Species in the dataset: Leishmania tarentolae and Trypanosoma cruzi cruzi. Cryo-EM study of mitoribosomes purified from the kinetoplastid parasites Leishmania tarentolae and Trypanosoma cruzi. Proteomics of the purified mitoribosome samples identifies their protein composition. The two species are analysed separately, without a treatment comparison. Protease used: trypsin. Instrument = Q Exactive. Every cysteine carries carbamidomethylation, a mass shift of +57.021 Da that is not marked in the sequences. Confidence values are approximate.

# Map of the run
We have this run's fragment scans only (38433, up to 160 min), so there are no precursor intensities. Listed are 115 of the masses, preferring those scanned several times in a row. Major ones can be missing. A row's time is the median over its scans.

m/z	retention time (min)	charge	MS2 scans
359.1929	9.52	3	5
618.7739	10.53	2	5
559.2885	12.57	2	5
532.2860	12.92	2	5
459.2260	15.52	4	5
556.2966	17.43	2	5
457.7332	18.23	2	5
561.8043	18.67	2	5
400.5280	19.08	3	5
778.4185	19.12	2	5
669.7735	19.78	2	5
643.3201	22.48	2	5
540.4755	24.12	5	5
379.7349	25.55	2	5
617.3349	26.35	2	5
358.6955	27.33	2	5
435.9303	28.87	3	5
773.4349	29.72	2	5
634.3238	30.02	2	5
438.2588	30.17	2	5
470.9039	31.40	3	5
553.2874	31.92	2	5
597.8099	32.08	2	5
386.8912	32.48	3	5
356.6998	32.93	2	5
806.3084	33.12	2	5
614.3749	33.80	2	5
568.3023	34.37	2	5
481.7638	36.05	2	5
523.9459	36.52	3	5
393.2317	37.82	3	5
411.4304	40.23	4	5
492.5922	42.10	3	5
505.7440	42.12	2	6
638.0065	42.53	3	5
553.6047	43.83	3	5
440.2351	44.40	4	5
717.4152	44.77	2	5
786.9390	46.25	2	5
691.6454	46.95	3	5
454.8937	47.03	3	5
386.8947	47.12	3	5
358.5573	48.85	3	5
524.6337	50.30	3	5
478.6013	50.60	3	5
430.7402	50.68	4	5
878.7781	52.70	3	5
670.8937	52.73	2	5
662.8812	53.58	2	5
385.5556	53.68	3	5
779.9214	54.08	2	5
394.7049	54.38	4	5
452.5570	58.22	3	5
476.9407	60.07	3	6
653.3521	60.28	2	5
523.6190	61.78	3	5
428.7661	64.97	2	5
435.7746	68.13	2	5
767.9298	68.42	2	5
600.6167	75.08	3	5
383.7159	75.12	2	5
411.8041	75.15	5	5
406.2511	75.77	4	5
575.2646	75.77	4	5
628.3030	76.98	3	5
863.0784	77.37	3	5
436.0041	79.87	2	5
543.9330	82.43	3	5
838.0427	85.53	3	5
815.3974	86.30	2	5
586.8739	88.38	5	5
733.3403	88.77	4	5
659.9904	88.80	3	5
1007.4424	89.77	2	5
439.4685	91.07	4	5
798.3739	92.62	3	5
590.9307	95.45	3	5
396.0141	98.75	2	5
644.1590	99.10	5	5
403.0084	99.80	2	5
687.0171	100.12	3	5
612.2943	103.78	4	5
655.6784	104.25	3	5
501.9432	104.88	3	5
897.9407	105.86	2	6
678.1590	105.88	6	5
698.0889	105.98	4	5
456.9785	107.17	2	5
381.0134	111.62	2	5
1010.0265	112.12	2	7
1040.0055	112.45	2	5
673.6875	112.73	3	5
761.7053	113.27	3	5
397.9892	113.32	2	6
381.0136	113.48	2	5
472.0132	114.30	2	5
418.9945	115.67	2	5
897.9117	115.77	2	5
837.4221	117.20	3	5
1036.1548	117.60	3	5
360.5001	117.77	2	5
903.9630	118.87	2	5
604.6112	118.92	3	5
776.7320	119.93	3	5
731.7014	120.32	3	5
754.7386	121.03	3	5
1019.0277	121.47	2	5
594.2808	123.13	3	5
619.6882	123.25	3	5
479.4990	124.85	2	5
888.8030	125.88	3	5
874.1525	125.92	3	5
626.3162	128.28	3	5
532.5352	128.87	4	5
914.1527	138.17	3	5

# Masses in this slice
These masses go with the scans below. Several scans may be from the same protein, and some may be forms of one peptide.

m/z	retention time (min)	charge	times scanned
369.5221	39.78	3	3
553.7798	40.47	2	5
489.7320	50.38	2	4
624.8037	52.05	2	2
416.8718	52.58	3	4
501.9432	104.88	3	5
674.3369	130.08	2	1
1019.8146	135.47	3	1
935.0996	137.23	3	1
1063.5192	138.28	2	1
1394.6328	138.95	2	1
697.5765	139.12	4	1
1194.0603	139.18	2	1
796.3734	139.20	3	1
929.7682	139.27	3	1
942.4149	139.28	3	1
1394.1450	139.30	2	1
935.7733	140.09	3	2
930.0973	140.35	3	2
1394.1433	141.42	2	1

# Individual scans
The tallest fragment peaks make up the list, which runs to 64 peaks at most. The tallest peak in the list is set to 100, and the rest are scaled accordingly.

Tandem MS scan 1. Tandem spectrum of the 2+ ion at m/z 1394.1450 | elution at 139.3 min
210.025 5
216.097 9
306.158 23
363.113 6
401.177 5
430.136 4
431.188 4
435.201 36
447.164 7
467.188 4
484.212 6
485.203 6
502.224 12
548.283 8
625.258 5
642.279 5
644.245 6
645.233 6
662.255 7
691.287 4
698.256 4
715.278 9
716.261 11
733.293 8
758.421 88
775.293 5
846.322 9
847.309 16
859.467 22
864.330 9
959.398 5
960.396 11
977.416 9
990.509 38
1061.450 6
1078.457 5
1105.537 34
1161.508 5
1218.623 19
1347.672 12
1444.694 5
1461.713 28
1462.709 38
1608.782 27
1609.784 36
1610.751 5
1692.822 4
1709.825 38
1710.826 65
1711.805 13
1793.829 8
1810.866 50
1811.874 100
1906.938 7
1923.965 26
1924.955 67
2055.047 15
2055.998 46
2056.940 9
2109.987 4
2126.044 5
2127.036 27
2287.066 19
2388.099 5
Best candidate: ASQNTCAMLTTFNEIDMTPLIEMR
Confidence: 0.99
Protein: dihydrolipoyllysine-residue succinyltransferase (C3747_334g25, A0A2V2V5E2, Trypanosoma cruzi)
Peak identities: y2 306.158 | y3 435.201 | y4 548.283 | y6 758.421 | y7 859.467 | y8 990.509 | y9 1105.537 | y10 1218.623 | y11 1347.672 | y12 1461.713 | y13 1608.782 | y14 1709.825 | y15 1810.866 | y16 1923.965 | y18 2126.044 | b4 401.177 | b5 502.224 | b6 662.255 | b7 733.293 | b8 864.330 | b9 977.416 | b10 1078.457 | y15-NH3 1793.829 | y16-NH3 1906.938 | b5-H2O 484.212 | b5-NH3 485.203 | b6-H2O 644.245 | b6-NH3 645.233 | b7-H2O 715.278 | b7-NH3 716.261 | b8-H2O 846.322 | b8-NH3 847.309 | b9-H2O 959.398 | b9-NH3 960.396 | b11-H2O 1161.508 | int. SQ 216.097 | int. CAM 363.113 | int. SQNT 431.188 | int. NTCA 447.164 | y12 13C 1462.709 | y13 13C 1609.784 | y14 13C 1710.826 | y15 13C 1811.874

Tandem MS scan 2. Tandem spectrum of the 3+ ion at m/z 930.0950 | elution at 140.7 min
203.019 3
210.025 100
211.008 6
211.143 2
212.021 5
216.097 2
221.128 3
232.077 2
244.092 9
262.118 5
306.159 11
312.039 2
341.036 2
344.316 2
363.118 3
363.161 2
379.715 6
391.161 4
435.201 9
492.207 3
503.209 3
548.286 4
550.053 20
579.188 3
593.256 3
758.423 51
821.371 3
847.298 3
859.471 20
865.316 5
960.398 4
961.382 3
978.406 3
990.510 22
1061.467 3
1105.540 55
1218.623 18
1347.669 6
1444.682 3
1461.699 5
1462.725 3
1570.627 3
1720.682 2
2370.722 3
Against scan 1, the neutral mass is about 0.99 Da heavier. Recurring here: scan 1's y4, y6, y7, y8, y9, y10, y11 and y12. Shifted by that mass: scan 1's b5 to 503.209, b8 to 865.316, b9 to 978.406.
Best candidate: ASQN(deam)TCAMLTTFNEIDMTPLIEMR
Confidence: 0.85
Not ruled out: ASQ(deam)NTCAMLTTFNEIDMTPLIEMR - 0.15
Protein: dihydrolipoyllysine-residue succinyltransferase (C3747_334g25, A0A2V2V5E2, Trypanosoma cruzi)
Peak identities for the leading candidate: y2 306.159 | y3 435.201 | y4 548.286 | y6 758.423 | y6++ 379.715 | y7 859.471 | y8 990.510 | y9 1105.540 | y10 1218.623 | y11 1347.669 | y12 1461.699 | b5 503.209 | b8 865.316 | b9 978.406 | y12-NH3 1444.682 | b9-H2O 960.398 | b9-NH3 961.382 | int. PL 211.143 | int. SQ 216.097 | int. CA 232.077 | int. QN(deam) 244.092 | int. FN 262.118 | int. CAM 363.118 | int. FNE 391.161 | int. TFNE 492.207

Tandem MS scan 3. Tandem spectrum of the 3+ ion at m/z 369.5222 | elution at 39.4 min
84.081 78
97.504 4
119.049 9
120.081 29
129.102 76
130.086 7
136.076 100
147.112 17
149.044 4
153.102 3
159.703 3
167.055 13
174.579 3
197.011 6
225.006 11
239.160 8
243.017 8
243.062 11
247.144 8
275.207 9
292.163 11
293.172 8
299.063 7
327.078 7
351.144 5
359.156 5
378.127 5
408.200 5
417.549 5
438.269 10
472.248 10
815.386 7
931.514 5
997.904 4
Best candidate: YKDDFYKK
Confidence: 0.99
Protein: dihydrolipoyllysine-residue succinyltransferase (C3747_334g25, A0A2V2V5E2, Trypanosoma cruzi)
Peak identities: y1 147.112 | y2 275.207 | y3 438.269 | y4++ 293.172 | y6 815.386 | y6++ 408.200 | y7++ 472.248 | b2 292.163 | y1-H2O 129.102 | y1-NH3 130.086 | int. KDD 359.156 | int. DDF 378.127 | K-NH3 immonium 84.081 | F immonium 120.081 | Y immonium 136.076

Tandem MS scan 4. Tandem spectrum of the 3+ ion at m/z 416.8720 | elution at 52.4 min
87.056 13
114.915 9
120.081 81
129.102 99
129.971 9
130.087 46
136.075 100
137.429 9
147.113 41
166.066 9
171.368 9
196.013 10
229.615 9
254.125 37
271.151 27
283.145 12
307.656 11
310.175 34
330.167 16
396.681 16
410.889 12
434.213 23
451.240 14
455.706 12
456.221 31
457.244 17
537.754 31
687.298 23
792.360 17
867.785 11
Best candidate: NRYKDDFYK
Confidence: 0.99
Protein: dihydrolipoyllysine-residue succinyltransferase (C3747_334g25, A0A2V2V5E2, Trypanosoma cruzi)
Peak identities: y1 147.113 | y2 310.175 | y3 457.244 | y5 687.298 | b2 271.151 | b3 434.213 | b6 792.360 | b6++ 396.681 | y1-H2O 129.102 | y1-NH3 130.087 | b2-NH3 254.125 | b5-H2O++ 330.167 | a1 87.056 | F immonium 120.081 | Y immonium 136.075

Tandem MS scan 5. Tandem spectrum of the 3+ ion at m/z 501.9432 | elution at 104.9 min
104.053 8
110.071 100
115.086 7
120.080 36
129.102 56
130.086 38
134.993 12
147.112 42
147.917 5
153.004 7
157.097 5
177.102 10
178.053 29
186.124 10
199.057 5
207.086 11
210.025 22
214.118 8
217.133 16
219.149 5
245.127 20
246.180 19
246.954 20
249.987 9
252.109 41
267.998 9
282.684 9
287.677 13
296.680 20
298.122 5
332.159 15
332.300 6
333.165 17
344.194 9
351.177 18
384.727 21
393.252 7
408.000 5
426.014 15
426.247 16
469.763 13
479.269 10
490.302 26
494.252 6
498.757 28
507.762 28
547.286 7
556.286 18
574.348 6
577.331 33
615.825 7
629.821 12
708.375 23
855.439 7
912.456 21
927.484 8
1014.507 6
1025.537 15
Best candidate: HNVKLGFMSPFVK
Confidence: 0.99
Protein: dihydrolipoyllysine-residue succinyltransferase (C3747_334g25, A0A2V2V5E2, Trypanosoma cruzi)
Peak identities: y1 147.112 | y2 246.180 | y3 393.252 | y4 490.302 | y5 577.331 | y6 708.375 | y7 855.439 | y8 912.456 | y9 1025.537 | b2 252.109 | b3 351.177 | b4 479.269 | b5++ 296.680 | b8 927.484 | b9 1014.507 | b9++ 507.762 | b10++ 556.286 | b11++ 629.821 | y1-H2O 129.102 | y1-NH3 130.086 | b3-H2O 333.165 | b5-H2O 574.348 | b5-H2O++ 287.677 | b9-H2O++ 498.757 | b10-H2O++ 547.286 | int. NV-CO 186.124 | int. NV 214.118 | int. PF-CO 217.133 | int. PF 245.127 | int. SPF 332.159 | int. PFV 344.194 | M immonium 104.053 | H immonium 110.071 | F immonium 120.080

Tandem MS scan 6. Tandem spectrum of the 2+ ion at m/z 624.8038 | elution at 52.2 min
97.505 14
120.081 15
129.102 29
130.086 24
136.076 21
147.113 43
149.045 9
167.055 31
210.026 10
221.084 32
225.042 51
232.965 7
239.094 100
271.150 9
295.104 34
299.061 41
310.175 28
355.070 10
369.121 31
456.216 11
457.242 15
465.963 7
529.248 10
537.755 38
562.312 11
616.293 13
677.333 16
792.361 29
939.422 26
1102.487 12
Same neutral mass as scan 4, in a different charge state and at about the same time. The peaks in common include that scan's b2, b6, y1, y2 and y3.
Best candidate: NRYKDDFYK
Confidence: 0.99
Protein: dihydrolipoyllysine-residue succinyltransferase (C3747_334g25, A0A2V2V5E2, Trypanosoma cruzi)
Peak identities: y1 147.113 | y2 310.175 | y3 457.242 | b2 271.150 | b4 562.312 | b5 677.333 | b6 792.361 | b7 939.422 | b8 1102.487 | y1-H2O 129.102 | y1-NH3 130.086 | precursor-NH3++ 616.293 | F immonium 120.081 | Y immonium 136.076

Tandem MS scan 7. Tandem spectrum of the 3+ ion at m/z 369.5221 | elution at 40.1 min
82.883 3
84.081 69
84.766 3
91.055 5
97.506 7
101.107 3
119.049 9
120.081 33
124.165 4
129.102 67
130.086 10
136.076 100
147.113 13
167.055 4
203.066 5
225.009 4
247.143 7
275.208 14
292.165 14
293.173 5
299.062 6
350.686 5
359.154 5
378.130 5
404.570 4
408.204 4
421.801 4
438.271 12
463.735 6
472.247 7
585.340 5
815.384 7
Same precursor as scan 3. Shared peaks include scan 3's b2, y1, y2, y3, y4++, y6, y6++ and y7++.
Best candidate: YKDDFYKK
Confidence: 0.99
Protein: dihydrolipoyllysine-residue succinyltransferase (C3747_334g25, A0A2V2V5E2, Trypanosoma cruzi)
Peak identities: y1 147.113 | y2 275.208 | y3 438.271 | y4 585.340 | y4++ 293.173 | y5++ 350.686 | y6 815.384 | y6++ 408.204 | y7++ 472.247 | b2 292.165 | y1-H2O 129.102 | y1-NH3 130.086 | y7-NH3++ 463.735 | int. KDD 359.154 | int. DDF 378.130 | K-NH3 immonium 84.081 | K immonium 101.107 | F immonium 120.081 | Y immonium 136.076

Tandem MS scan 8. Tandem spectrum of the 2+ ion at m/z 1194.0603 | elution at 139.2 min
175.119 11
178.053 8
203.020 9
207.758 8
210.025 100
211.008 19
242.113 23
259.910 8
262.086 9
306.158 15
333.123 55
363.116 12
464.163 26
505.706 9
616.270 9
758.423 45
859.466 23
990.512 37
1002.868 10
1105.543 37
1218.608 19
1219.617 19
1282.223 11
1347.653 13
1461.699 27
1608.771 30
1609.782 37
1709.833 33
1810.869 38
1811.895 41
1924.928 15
Relative to scan 1, the neutral mass is about 400.17 Da lighter. The peaks in common include scan 1's y8, y9, y10, y11, y12, y13, y14 and y15. Moved by the same mass: scan 1's b6 to 262.086 (b2 here), b7 to 333.123 (b3 here), b8 to 464.163 (b4 here).
Best candidate: TCAMLTTFNEIDMTPLIEMR
Confidence: 0.99
Protein: dihydrolipoyllysine-residue succinyltransferase (C3747_334g25, A0A2V2V5E2, Trypanosoma cruzi)
Peak identities: y1 175.119 | y2 306.158 | y6 758.423 | y7 859.466 | y8 990.512 | y9 1105.543 | y10 1218.608 | y11 1347.653 | y12 1461.699 | y13 1608.771 | y14 1709.833 | y15 1810.869 | b2 262.086 | b3 333.123 | b4 464.163 | int. CAM 363.116 | y10 13C 1219.617 | y13 13C 1609.782

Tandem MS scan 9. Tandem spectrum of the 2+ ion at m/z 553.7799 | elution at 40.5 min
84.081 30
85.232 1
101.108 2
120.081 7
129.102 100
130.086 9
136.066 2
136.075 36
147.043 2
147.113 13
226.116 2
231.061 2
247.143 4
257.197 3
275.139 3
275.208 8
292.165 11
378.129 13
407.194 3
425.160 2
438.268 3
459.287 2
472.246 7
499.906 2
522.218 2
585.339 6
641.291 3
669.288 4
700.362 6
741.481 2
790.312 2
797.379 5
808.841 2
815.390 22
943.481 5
The same neutral mass as scan 3, in a different charge state. Recurring here: scan 3's b2, y1, y2, y3, y6 and y7++.
Best candidate: YKDDFYKK
Confidence: 0.99
Protein: dihydrolipoyllysine-residue succinyltransferase (C3747_334g25, A0A2V2V5E2, Trypanosoma cruzi)
Peak identities: y1 147.113 | y2 275.208 | y3 438.268 | y4 585.339 | y5 700.362 | y6 815.390 | y7 943.481 | y7++ 472.246 | b2 292.165 | b3 407.194 | b4 522.218 | b5 669.288 | y1-H2O 129.102 | y1-NH3 130.086 | y2-H2O 257.197 | y6-H2O 797.379 | b2-NH3 275.139 | a5 641.291 | int. DD 231.061 | int. DDF 378.129 | K-NH3 immonium 84.081 | K immonium 101.108 | F immonium 120.081 | Y immonium 136.075

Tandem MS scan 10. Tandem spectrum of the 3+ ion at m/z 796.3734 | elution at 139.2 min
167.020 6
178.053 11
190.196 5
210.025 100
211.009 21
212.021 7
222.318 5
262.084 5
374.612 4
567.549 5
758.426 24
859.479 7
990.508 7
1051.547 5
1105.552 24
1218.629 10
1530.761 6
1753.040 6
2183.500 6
The same neutral mass as scan 8, at another charge and at about the same time. The peaks in common include scan 8's b2, y6, y7, y8, y9 and y10.
Best candidate: TCAMLTTFNEIDMTPLIEMR
Confidence: 0.90
Protein: dihydrolipoyllysine-residue succinyltransferase (C3747_334g25, A0A2V2V5E2, Trypanosoma cruzi)
Peak identities: y6 758.426 | y7 859.479 | y8 990.508 | y9 1105.552 | y10 1218.629 | b2 262.084

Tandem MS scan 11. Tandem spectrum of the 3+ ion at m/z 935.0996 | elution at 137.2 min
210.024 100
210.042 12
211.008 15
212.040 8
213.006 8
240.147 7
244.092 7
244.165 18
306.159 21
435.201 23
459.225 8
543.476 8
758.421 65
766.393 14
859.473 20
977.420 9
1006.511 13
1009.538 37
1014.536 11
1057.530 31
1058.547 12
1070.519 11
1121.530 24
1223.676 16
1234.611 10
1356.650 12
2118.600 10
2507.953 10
Against scan 1, the neutral mass is about 16.00 Da heavier. Shared peaks include that scan's b9, y2, y3, y6 and y7. Shifted by that mass: that scan's y8 to 1006.511, y9 to 1121.530, y10 to 1234.611.
Best candidate: ASQNTCAMLTTFNEIDM(ox)TPLIEMR
Confidence: 0.90
Protein: dihydrolipoyllysine-residue succinyltransferase (C3747_334g25, A0A2V2V5E2, Trypanosoma cruzi)
Peak identities: y2 306.159 | y3 435.201 | y6 758.421 | y7 859.473 | y8 1006.511 | y9 1121.530 | y10 1234.611 | b9 977.420 | y9-CH4SO 1057.530 | int. M(ox)TPL 459.225

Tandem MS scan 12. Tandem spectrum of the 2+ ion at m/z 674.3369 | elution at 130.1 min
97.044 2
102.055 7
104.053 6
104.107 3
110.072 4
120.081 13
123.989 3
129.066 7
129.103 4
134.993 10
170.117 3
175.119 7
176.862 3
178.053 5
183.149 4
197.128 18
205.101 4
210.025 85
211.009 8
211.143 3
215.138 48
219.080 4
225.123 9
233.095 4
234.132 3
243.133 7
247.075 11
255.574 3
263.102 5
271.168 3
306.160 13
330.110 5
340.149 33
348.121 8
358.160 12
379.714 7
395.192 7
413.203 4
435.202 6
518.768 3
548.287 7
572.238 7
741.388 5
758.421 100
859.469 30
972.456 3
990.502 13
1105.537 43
Compared with scan 10, this peptide measures about 1039.44 Da lighter. The peaks in common include scan 10's y6, y7, y8 and y9.
Best candidate: EIDMTPLIEMR
Confidence: 0.99
Protein: dihydrolipoyllysine-residue succinyltransferase (C3747_334g25, A0A2V2V5E2, Trypanosoma cruzi)
Peak identities: y1 175.119 | y2 306.160 | y3 435.202 | y4 548.287 | y6 758.421 | y6++ 379.714 | y7 859.469 | y8 990.502 | y9 1105.537 | b2 243.133 | b3 358.160 | y6-NH3 741.388 | b2-H2O 225.123 | b3-H2O 340.149 | b5-H2O 572.238 | a1 102.055 | a2 215.138 | int. PL-CO 183.149 | int. MT-CO 205.101 | int. PL 211.143 | int. DM-CO 219.080 | int. MT 233.095 | int. DM 247.075 | int. DMT-H2O 330.110 | int. DMT 348.121 | M immonium 104.053

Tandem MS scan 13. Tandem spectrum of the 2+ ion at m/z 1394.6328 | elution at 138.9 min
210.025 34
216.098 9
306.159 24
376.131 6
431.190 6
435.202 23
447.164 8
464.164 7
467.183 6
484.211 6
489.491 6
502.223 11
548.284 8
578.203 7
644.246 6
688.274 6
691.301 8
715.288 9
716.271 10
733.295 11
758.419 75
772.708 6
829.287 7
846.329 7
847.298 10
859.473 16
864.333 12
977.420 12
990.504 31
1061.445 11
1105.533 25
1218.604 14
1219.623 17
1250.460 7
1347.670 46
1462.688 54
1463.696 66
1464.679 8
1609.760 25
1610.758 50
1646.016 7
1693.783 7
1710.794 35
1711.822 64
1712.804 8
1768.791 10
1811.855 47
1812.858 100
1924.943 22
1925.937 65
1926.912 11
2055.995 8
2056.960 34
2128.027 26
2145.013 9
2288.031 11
The same neutral mass as scan 2, in a different charge state, but 2 min earlier. A modification may sit on another residue here, which would move the fragments between the two sites. Recurring here: scan 2's y3, y4, y6, y7, y8, y9, y10 and y11.
Best candidate: ASQNTCAMLTTFN(deam)EIDMTPLIEMR
Confidence: 0.99
Protein: dihydrolipoyllysine-residue succinyltransferase (C3747_334g25, A0A2V2V5E2, Trypanosoma cruzi)
Peak identities: y2 306.159 | y3 435.202 | y4 548.284 | y6 758.419 | y7 859.473 | y8 990.504 | y9 1105.533 | y10 1218.604 | y11 1347.670 | y12 1462.688 | y13 1609.760 | y14 1710.794 | y15 1811.855 | y16 1924.943 | y17 2055.995 | b5 502.223 | b7 733.295 | b8 864.333 | b9 977.420 | y14-NH3 1693.783 | b5-H2O 484.211 | b6-H2O 644.246 | b7-H2O 715.288 | b7-NH3 716.271 | b8-H2O 846.329 | b8-NH3 847.298 | b10-NH3 1061.445 | int. SQ 216.098 | int. NTC 376.131 | int. SQNT 431.190 | int. NTCA 447.164 | int. TCAM 464.164 | y12 13C 1463.696 | y15 13C 1812.858

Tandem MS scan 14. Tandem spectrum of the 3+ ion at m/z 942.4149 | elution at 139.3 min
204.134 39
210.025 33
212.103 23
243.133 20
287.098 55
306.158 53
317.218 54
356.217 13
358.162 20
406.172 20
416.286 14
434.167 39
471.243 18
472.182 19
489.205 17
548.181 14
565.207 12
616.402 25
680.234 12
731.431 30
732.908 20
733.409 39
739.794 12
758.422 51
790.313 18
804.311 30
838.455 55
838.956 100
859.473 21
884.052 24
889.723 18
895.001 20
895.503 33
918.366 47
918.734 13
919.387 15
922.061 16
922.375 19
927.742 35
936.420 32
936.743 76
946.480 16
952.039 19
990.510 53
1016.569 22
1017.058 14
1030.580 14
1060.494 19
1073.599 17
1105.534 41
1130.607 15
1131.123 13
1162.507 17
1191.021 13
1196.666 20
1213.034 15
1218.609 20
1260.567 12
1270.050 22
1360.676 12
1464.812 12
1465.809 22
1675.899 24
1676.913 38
Best candidate: ASQNTCAMLTTFNEIDMTPLIEMR with a calcium ion in place of two protons (+37.947 Da) (unlocalised)
Confidence: 0.40
Protein: dihydrolipoyllysine-residue succinyltransferase (C3747_334g25, A0A2V2V5E2, Trypanosoma cruzi), if the peptide is right
Peak identities: y2 306.158 | y6 758.422 | y7 859.473 | y8 990.510 | y9 1105.534 | y10 1218.609 | y19++ 1162.507 | y20++ 1213.034 | y21++ 1270.050 | y22+++ 889.723 | y23+++ 918.734 | precursor-H2O+++ 936.420 | precursor-NH3+++ 936.743 | int. LIE 356.217

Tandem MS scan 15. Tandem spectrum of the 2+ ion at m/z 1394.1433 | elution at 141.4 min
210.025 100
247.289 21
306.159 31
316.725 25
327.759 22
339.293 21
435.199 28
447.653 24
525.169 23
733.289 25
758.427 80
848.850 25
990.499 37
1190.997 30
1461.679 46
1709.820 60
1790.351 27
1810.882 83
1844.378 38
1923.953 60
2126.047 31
Same precursor as scan 1, but 2 min later. Shared peaks include that scan's y2, y3, y6, y8, y14, y15, y16 and y18.
Best candidate: ASQNTCAMLTTFNEIDMTPLIEMR
Confidence: 0.90
Protein: dihydrolipoyllysine-residue succinyltransferase (C3747_334g25, A0A2V2V5E2, Trypanosoma cruzi)
Peak identities: y2 306.159 | y3 435.199 | y6 758.427 | y8 990.499 | y12 1461.679 | y14 1709.820 | y15 1810.882 | y16 1923.953 | y18 2126.047 | b7 733.289

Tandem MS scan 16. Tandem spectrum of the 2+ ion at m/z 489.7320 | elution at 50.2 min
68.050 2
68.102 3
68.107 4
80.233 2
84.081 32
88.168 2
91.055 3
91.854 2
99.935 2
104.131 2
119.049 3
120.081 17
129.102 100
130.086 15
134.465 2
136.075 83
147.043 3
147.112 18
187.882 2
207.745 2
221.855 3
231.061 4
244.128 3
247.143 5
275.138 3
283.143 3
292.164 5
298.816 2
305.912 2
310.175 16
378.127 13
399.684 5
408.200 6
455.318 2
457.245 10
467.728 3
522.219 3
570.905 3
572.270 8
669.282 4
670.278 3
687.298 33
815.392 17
Relative to scan 7, this peptide measures about 128.10 Da lighter. Shared peaks include that scan's b2 and y1. Shifted by that mass, divided by the ion's charge: that scan's y3 to 310.175 (y2 here), y4 to 457.245 (y3 here), y6 to 687.298 (y5 here), y7++ to 408.200 (y6++ here).
Best candidate: YKDDFYK
Confidence: 0.99
Protein: dihydrolipoyllysine-residue succinyltransferase (C3747_334g25, A0A2V2V5E2, Trypanosoma cruzi)
Peak identities: y1 147.112 | y2 310.175 | y3 457.245 | y4 572.270 | y5 687.298 | y6 815.392 | y6++ 408.200 | b2 292.164 | b4 522.219 | b5 669.282 | y1-H2O 129.102 | y1-NH3 130.086 | y6-NH3++ 399.684 | b2-NH3 275.138 | int. DD 231.061 | int. KD 244.128 | int. DDF 378.127 | K-NH3 immonium 84.081 | F immonium 120.081 | Y immonium 136.075

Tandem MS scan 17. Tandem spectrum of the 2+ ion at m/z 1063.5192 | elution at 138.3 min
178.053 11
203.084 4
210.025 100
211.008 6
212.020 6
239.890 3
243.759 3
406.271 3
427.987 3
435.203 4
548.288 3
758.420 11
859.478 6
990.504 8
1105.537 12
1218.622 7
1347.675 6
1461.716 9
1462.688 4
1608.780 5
Compared with scan 10, this peptide measures about 261.07 Da lighter. Shared peaks include scan 10's y6, y7, y8, y9 and y10.
Best candidate: AMLTTFNEIDMTPLIEMR
Confidence: 0.99
Protein: dihydrolipoyllysine-residue succinyltransferase (C3747_334g25, A0A2V2V5E2, Trypanosoma cruzi)
Peak identities: y3 435.203 | y4 548.288 | y6 758.420 | y7 859.478 | y8 990.504 | y9 1105.537 | y10 1218.622 | y11 1347.675 | y12 1461.716 | y13 1608.780 | b2 203.084

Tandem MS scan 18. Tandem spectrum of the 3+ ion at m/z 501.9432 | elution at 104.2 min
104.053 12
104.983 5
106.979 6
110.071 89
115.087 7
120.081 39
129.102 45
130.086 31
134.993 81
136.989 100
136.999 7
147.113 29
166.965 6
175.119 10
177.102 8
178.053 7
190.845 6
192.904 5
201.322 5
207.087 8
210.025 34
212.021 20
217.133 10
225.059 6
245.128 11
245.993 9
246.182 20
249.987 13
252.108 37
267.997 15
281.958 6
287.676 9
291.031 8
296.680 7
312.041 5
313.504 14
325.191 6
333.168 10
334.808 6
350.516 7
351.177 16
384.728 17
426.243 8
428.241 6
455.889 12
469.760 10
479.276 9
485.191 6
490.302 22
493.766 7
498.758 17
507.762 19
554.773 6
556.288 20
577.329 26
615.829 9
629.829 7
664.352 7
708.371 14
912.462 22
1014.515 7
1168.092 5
The same precursor as scan 5. Recurring here: scan 5's b10++, b11++, y1, y2, y4, y5, y6 and y8.
Best candidate: HNVKLGFMSPFVK
Confidence: 0.99
Protein: dihydrolipoyllysine-residue succinyltransferase (C3747_334g25, A0A2V2V5E2, Trypanosoma cruzi)
Peak identities: y1 147.113 | y2 246.182 | y4 490.302 | y5 577.329 | y6 708.371 | y8 912.462 | b2 252.108 | b3 351.177 | b4 479.276 | b5++ 296.680 | b6++ 325.191 | b9 1014.515 | b9++ 507.762 | b10++ 556.288 | b11++ 629.829 | y1-H2O 129.102 | y1-NH3 130.086 | b3-H2O 333.168 | b5-H2O++ 287.676 | b9-H2O++ 498.758 | int. PF-CO 217.133 | int. PF 245.128 | M immonium 104.053 | H immonium 110.071 | F immonium 120.081

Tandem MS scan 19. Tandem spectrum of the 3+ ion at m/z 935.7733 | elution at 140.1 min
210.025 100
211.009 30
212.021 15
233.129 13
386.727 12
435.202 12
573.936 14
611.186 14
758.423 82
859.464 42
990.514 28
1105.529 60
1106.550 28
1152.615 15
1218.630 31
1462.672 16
Best candidate: ASQNTCAM(ox)LTTFNEIDMTPLIEMR as its M+2 isotope
Confidence: 0.80
Not ruled out: ASQNTCAM(ox)LTTFN(deam)EIDMTPLIEMR as its M+1 isotope - 0.05
Protein: dihydrolipoyllysine-residue succinyltransferase (C3747_334g25, A0A2V2V5E2, Trypanosoma cruzi)
Peak identities for the leading candidate: y3 435.202 | y6 758.423 | y7 859.464 | y8 990.514 | y9 1105.529 | y10 1218.630

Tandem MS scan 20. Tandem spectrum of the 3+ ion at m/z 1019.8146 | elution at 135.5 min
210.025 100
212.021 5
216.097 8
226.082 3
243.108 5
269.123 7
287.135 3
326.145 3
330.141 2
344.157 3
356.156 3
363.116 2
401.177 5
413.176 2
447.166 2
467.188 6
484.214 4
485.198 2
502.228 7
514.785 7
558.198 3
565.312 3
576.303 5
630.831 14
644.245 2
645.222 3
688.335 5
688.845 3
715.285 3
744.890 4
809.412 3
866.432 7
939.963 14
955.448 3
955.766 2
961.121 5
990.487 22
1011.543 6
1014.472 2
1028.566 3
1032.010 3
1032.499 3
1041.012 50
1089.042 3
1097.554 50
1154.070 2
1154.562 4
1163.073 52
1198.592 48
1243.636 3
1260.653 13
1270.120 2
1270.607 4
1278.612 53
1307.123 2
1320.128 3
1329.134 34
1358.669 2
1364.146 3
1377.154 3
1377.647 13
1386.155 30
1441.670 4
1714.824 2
Against scan 1, the neutral mass is about 270.15 Da heavier. Recurring here: scan 1's b4 and b5. Shifted by that mass: that scan's y2 to 576.303 (y4 here), y6 to 1028.566 (y8 here), y8 to 1260.653 (y10 here).
Best candidate: ASQNTCAMLTTFNEIDMTPLIEMRNR
Confidence: 0.99
Protein: dihydrolipoyllysine-residue succinyltransferase (C3747_334g25, A0A2V2V5E2, Trypanosoma cruzi)
Peak identities: y4 576.303 | y8 1028.566 | y8++ 514.785 | y9++ 565.312 | y10 1260.653 | y10++ 630.831 | y12++ 744.890 | y13++ 809.412 | y14++ 866.432 | y15++ 939.963 | y16++ 990.487 | y17++ 1041.012 | y18++ 1097.554 | y19++ 1163.073 | y20++ 1198.592 | y21++ 1278.612 | y22++ 1329.134 | y23++ 1386.155 | b3 287.135 | b4 401.177 | b5 502.228 | y8-NH3 1011.543 | y10-NH3 1243.636 | y14-NH3 1714.824 | y17-H2O++ 1032.010 | y17-NH3++ 1032.499 | y18-NH3++ 1089.042 | y19-H2O++ 1154.070 | y19-NH3++ 1154.562 | y22-H2O++ 1320.128 | y23-H2O++ 1377.154 | y23-NH3++ 1377.647 | y24-NH3++ 1441.670 | b3-H2O 269.123 | b5-H2O 484.214 | b5-NH3 485.198 | b6-H2O 644.245 | b7-H2O 715.285 | int. SQ 216.097 | int. QN 243.108 | int. QNT-H2O 326.145 | int. SQN 330.141 | int. QNT 344.157 | int. CAM 363.116 | int. NTCA 447.166

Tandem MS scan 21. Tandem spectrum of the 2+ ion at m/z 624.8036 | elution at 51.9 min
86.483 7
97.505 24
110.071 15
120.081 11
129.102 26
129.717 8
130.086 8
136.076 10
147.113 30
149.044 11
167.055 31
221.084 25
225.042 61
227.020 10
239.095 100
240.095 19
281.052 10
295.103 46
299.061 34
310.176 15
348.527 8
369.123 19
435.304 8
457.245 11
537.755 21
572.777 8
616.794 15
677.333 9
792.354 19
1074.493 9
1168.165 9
Same precursor as scan 6 and at about the same time. Shared peaks include scan 6's b5, b6, y1, y2 and y3.
Best candidate: NRYKDDFYK
Confidence: 0.99
Protein: dihydrolipoyllysine-residue succinyltransferase (C3747_334g25, A0A2V2V5E2, Trypanosoma cruzi)
Peak identities: y1 147.113 | y2 310.176 | y3 457.245 | b5 677.333 | b6 792.354 | y1-H2O 129.102 | y1-NH3 130.086 | F immonium 120.081 | Y immonium 136.076

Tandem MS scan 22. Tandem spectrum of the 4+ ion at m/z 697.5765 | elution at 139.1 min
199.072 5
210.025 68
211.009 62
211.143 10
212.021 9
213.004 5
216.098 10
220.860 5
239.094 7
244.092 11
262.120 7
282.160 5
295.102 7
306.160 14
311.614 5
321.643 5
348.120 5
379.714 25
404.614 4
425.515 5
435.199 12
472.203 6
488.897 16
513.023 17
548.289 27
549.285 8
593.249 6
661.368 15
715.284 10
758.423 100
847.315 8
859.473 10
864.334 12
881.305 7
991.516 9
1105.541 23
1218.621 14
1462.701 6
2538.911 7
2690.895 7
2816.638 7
Same neutral mass as scan 1, in a different charge state and at about the same time. Shared peaks include that scan's b8, y2, y3, y4, y6, y7, y9 and y10.
Best candidate: ASQNTCAMLTTFNEIDMTPLIEMR
Confidence: 0.90
Protein: dihydrolipoyllysine-residue succinyltransferase (C3747_334g25, A0A2V2V5E2, Trypanosoma cruzi)
Peak identities: y2 306.160 | y3 435.199 | y4 548.289 | y5 661.368 | y6 758.423 | y6++ 379.714 | y7 859.473 | y9 1105.541 | y10 1218.621 | b8 864.334 | b7-H2O 715.284 | b8-NH3 847.315 | int. PL 211.143 | int. SQ 216.098 | int. NE 244.092 | int. FN 262.120 | int. DMT 348.120 | int. NEID 472.203

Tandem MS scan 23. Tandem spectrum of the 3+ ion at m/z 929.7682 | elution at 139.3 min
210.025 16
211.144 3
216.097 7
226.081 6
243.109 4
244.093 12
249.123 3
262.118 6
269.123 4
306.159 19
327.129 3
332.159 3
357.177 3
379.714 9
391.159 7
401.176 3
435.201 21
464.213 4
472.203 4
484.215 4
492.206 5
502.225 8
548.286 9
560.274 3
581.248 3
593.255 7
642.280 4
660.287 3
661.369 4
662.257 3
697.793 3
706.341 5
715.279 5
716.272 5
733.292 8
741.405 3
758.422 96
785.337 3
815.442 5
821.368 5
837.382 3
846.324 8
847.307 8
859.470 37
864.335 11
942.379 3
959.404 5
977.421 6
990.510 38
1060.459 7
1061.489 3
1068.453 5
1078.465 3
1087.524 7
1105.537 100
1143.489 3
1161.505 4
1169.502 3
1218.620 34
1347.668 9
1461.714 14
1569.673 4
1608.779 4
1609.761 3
The same neutral mass as scan 22, in a different charge state and at about the same time. Shared peaks include that scan's y3, y4, y5, y6, y6++, y7, y9 and y10.
Best candidate: ASQNTCAMLTTFNEIDMTPLIEMR
Confidence: 0.99
Protein: dihydrolipoyllysine-residue succinyltransferase (C3747_334g25, A0A2V2V5E2, Trypanosoma cruzi)
Peak identities: y2 306.159 | y3 435.201 | y4 548.286 | y5 661.369 | y6 758.422 | y6++ 379.714 | y7 859.470 | y8 990.510 | y9 1105.537 | y10 1218.620 | y11 1347.668 | y12 1461.714 | y13 1608.779 | b4 401.176 | b5 502.225 | b6 662.257 | b7 733.292 | b8 864.335 | b9 977.421 | b10 1078.465 | b14 1569.673 | y9-H2O 1087.524 | b3-H2O 269.123 | b5-H2O 484.215 | b7-H2O 715.279 | b7-NH3 716.272 | b8-H2O 846.324 | b8-NH3 847.307 | b9-H2O 959.404 | b10-H2O 1060.459 | b11-H2O 1161.505 | int. PL 211.144 | int. SQ 216.097 | int. NE-H2O 226.081 | int. QN 243.109 | int. NE 244.093 | int. TF 249.123 | int. FN 262.118 | int. NEI 357.177 | int. FNE 391.159 | int. TTFN 464.213 | int. NEID 472.203 | int. TFNE 492.206

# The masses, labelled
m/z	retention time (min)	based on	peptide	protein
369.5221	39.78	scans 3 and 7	YKDDFYKK	dihydrolipoyllysine-residue succinyltransferase (A0A2V2V5E2)
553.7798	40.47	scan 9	YKDDFYKK	dihydrolipoyllysine-residue succinyltransferase (A0A2V2V5E2)
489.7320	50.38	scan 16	YKDDFYK	dihydrolipoyllysine-residue succinyltransferase (A0A2V2V5E2)
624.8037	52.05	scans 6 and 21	NRYKDDFYK	dihydrolipoyllysine-residue succinyltransferase (A0A2V2V5E2)
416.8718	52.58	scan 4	NRYKDDFYK	dihydrolipoyllysine-residue succinyltransferase (A0A2V2V5E2)
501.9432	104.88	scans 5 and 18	HNVKLGFMSPFVK	dihydrolipoyllysine-residue succinyltransferase (A0A2V2V5E2)
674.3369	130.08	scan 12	EIDMTPLIEMR	dihydrolipoyllysine-residue succinyltransferase (A0A2V2V5E2)
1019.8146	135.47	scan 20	ASQNTCAMLTTFNEIDMTPLIEMRNR	dihydrolipoyllysine-residue succinyltransferase (A0A2V2V5E2)
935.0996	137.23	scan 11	ASQNTCAMLTTFNEIDM(ox)TPLIEMR	dihydrolipoyllysine-residue succinyltransferase (A0A2V2V5E2)
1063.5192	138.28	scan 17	AMLTTFNEIDMTPLIEMR	dihydrolipoyllysine-residue succinyltransferase (A0A2V2V5E2)
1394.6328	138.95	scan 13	ASQNTCAMLTTFN(deam)EIDMTPLIEMR	dihydrolipoyllysine-residue succinyltransferase (A0A2V2V5E2)
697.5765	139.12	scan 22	ASQNTCAMLTTFNEIDMTPLIEMR	dihydrolipoyllysine-residue succinyltransferase (A0A2V2V5E2)
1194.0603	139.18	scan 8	TCAMLTTFNEIDMTPLIEMR	dihydrolipoyllysine-residue succinyltransferase (A0A2V2V5E2)
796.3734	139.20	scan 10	TCAMLTTFNEIDMTPLIEMR	dihydrolipoyllysine-residue succinyltransferase (A0A2V2V5E2)
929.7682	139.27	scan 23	ASQNTCAMLTTFNEIDMTPLIEMR	dihydrolipoyllysine-residue succinyltransferase (A0A2V2V5E2)
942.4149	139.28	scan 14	ASQNTCAMLTTFNEIDMTPLIEMR, carrying a calcium ion in place of two protons (+37.947 Da) at an undetermined site (only a guess)	dihydrolipoyllysine-residue succinyltransferase (A0A2V2V5E2), if the peptide is right
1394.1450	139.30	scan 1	ASQNTCAMLTTFNEIDMTPLIEMR	dihydrolipoyllysine-residue succinyltransferase (A0A2V2V5E2)
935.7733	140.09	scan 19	ASQNTCAM(ox)LTTFNEIDMTPLIEMR as its M+2 isotope (uncertain)	dihydrolipoyllysine-residue succinyltransferase (A0A2V2V5E2)
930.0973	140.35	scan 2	ASQN(deam)TCAMLTTFNEIDMTPLIEMR (site uncertain)	dihydrolipoyllysine-residue succinyltransferase (A0A2V2V5E2)
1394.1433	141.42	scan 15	ASQNTCAMLTTFNEIDMTPLIEMR	dihydrolipoyllysine-residue succinyltransferase (A0A2V2V5E2)

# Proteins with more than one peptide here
- Scans 1, 2, 3, 4, 5, 6, 7, 8, 9, 10, 11, 12, 13, 15, 16, 17, 18, 19, 20, 21, 22 and 23: 9 peptides of dihydrolipoyllysine-residue succinyltransferase (C3747_334g25, A0A2V2V5E2, Trypanosoma cruzi). These scans cover residues 192-238 of its 404 residues. Scan 14 may belong here too.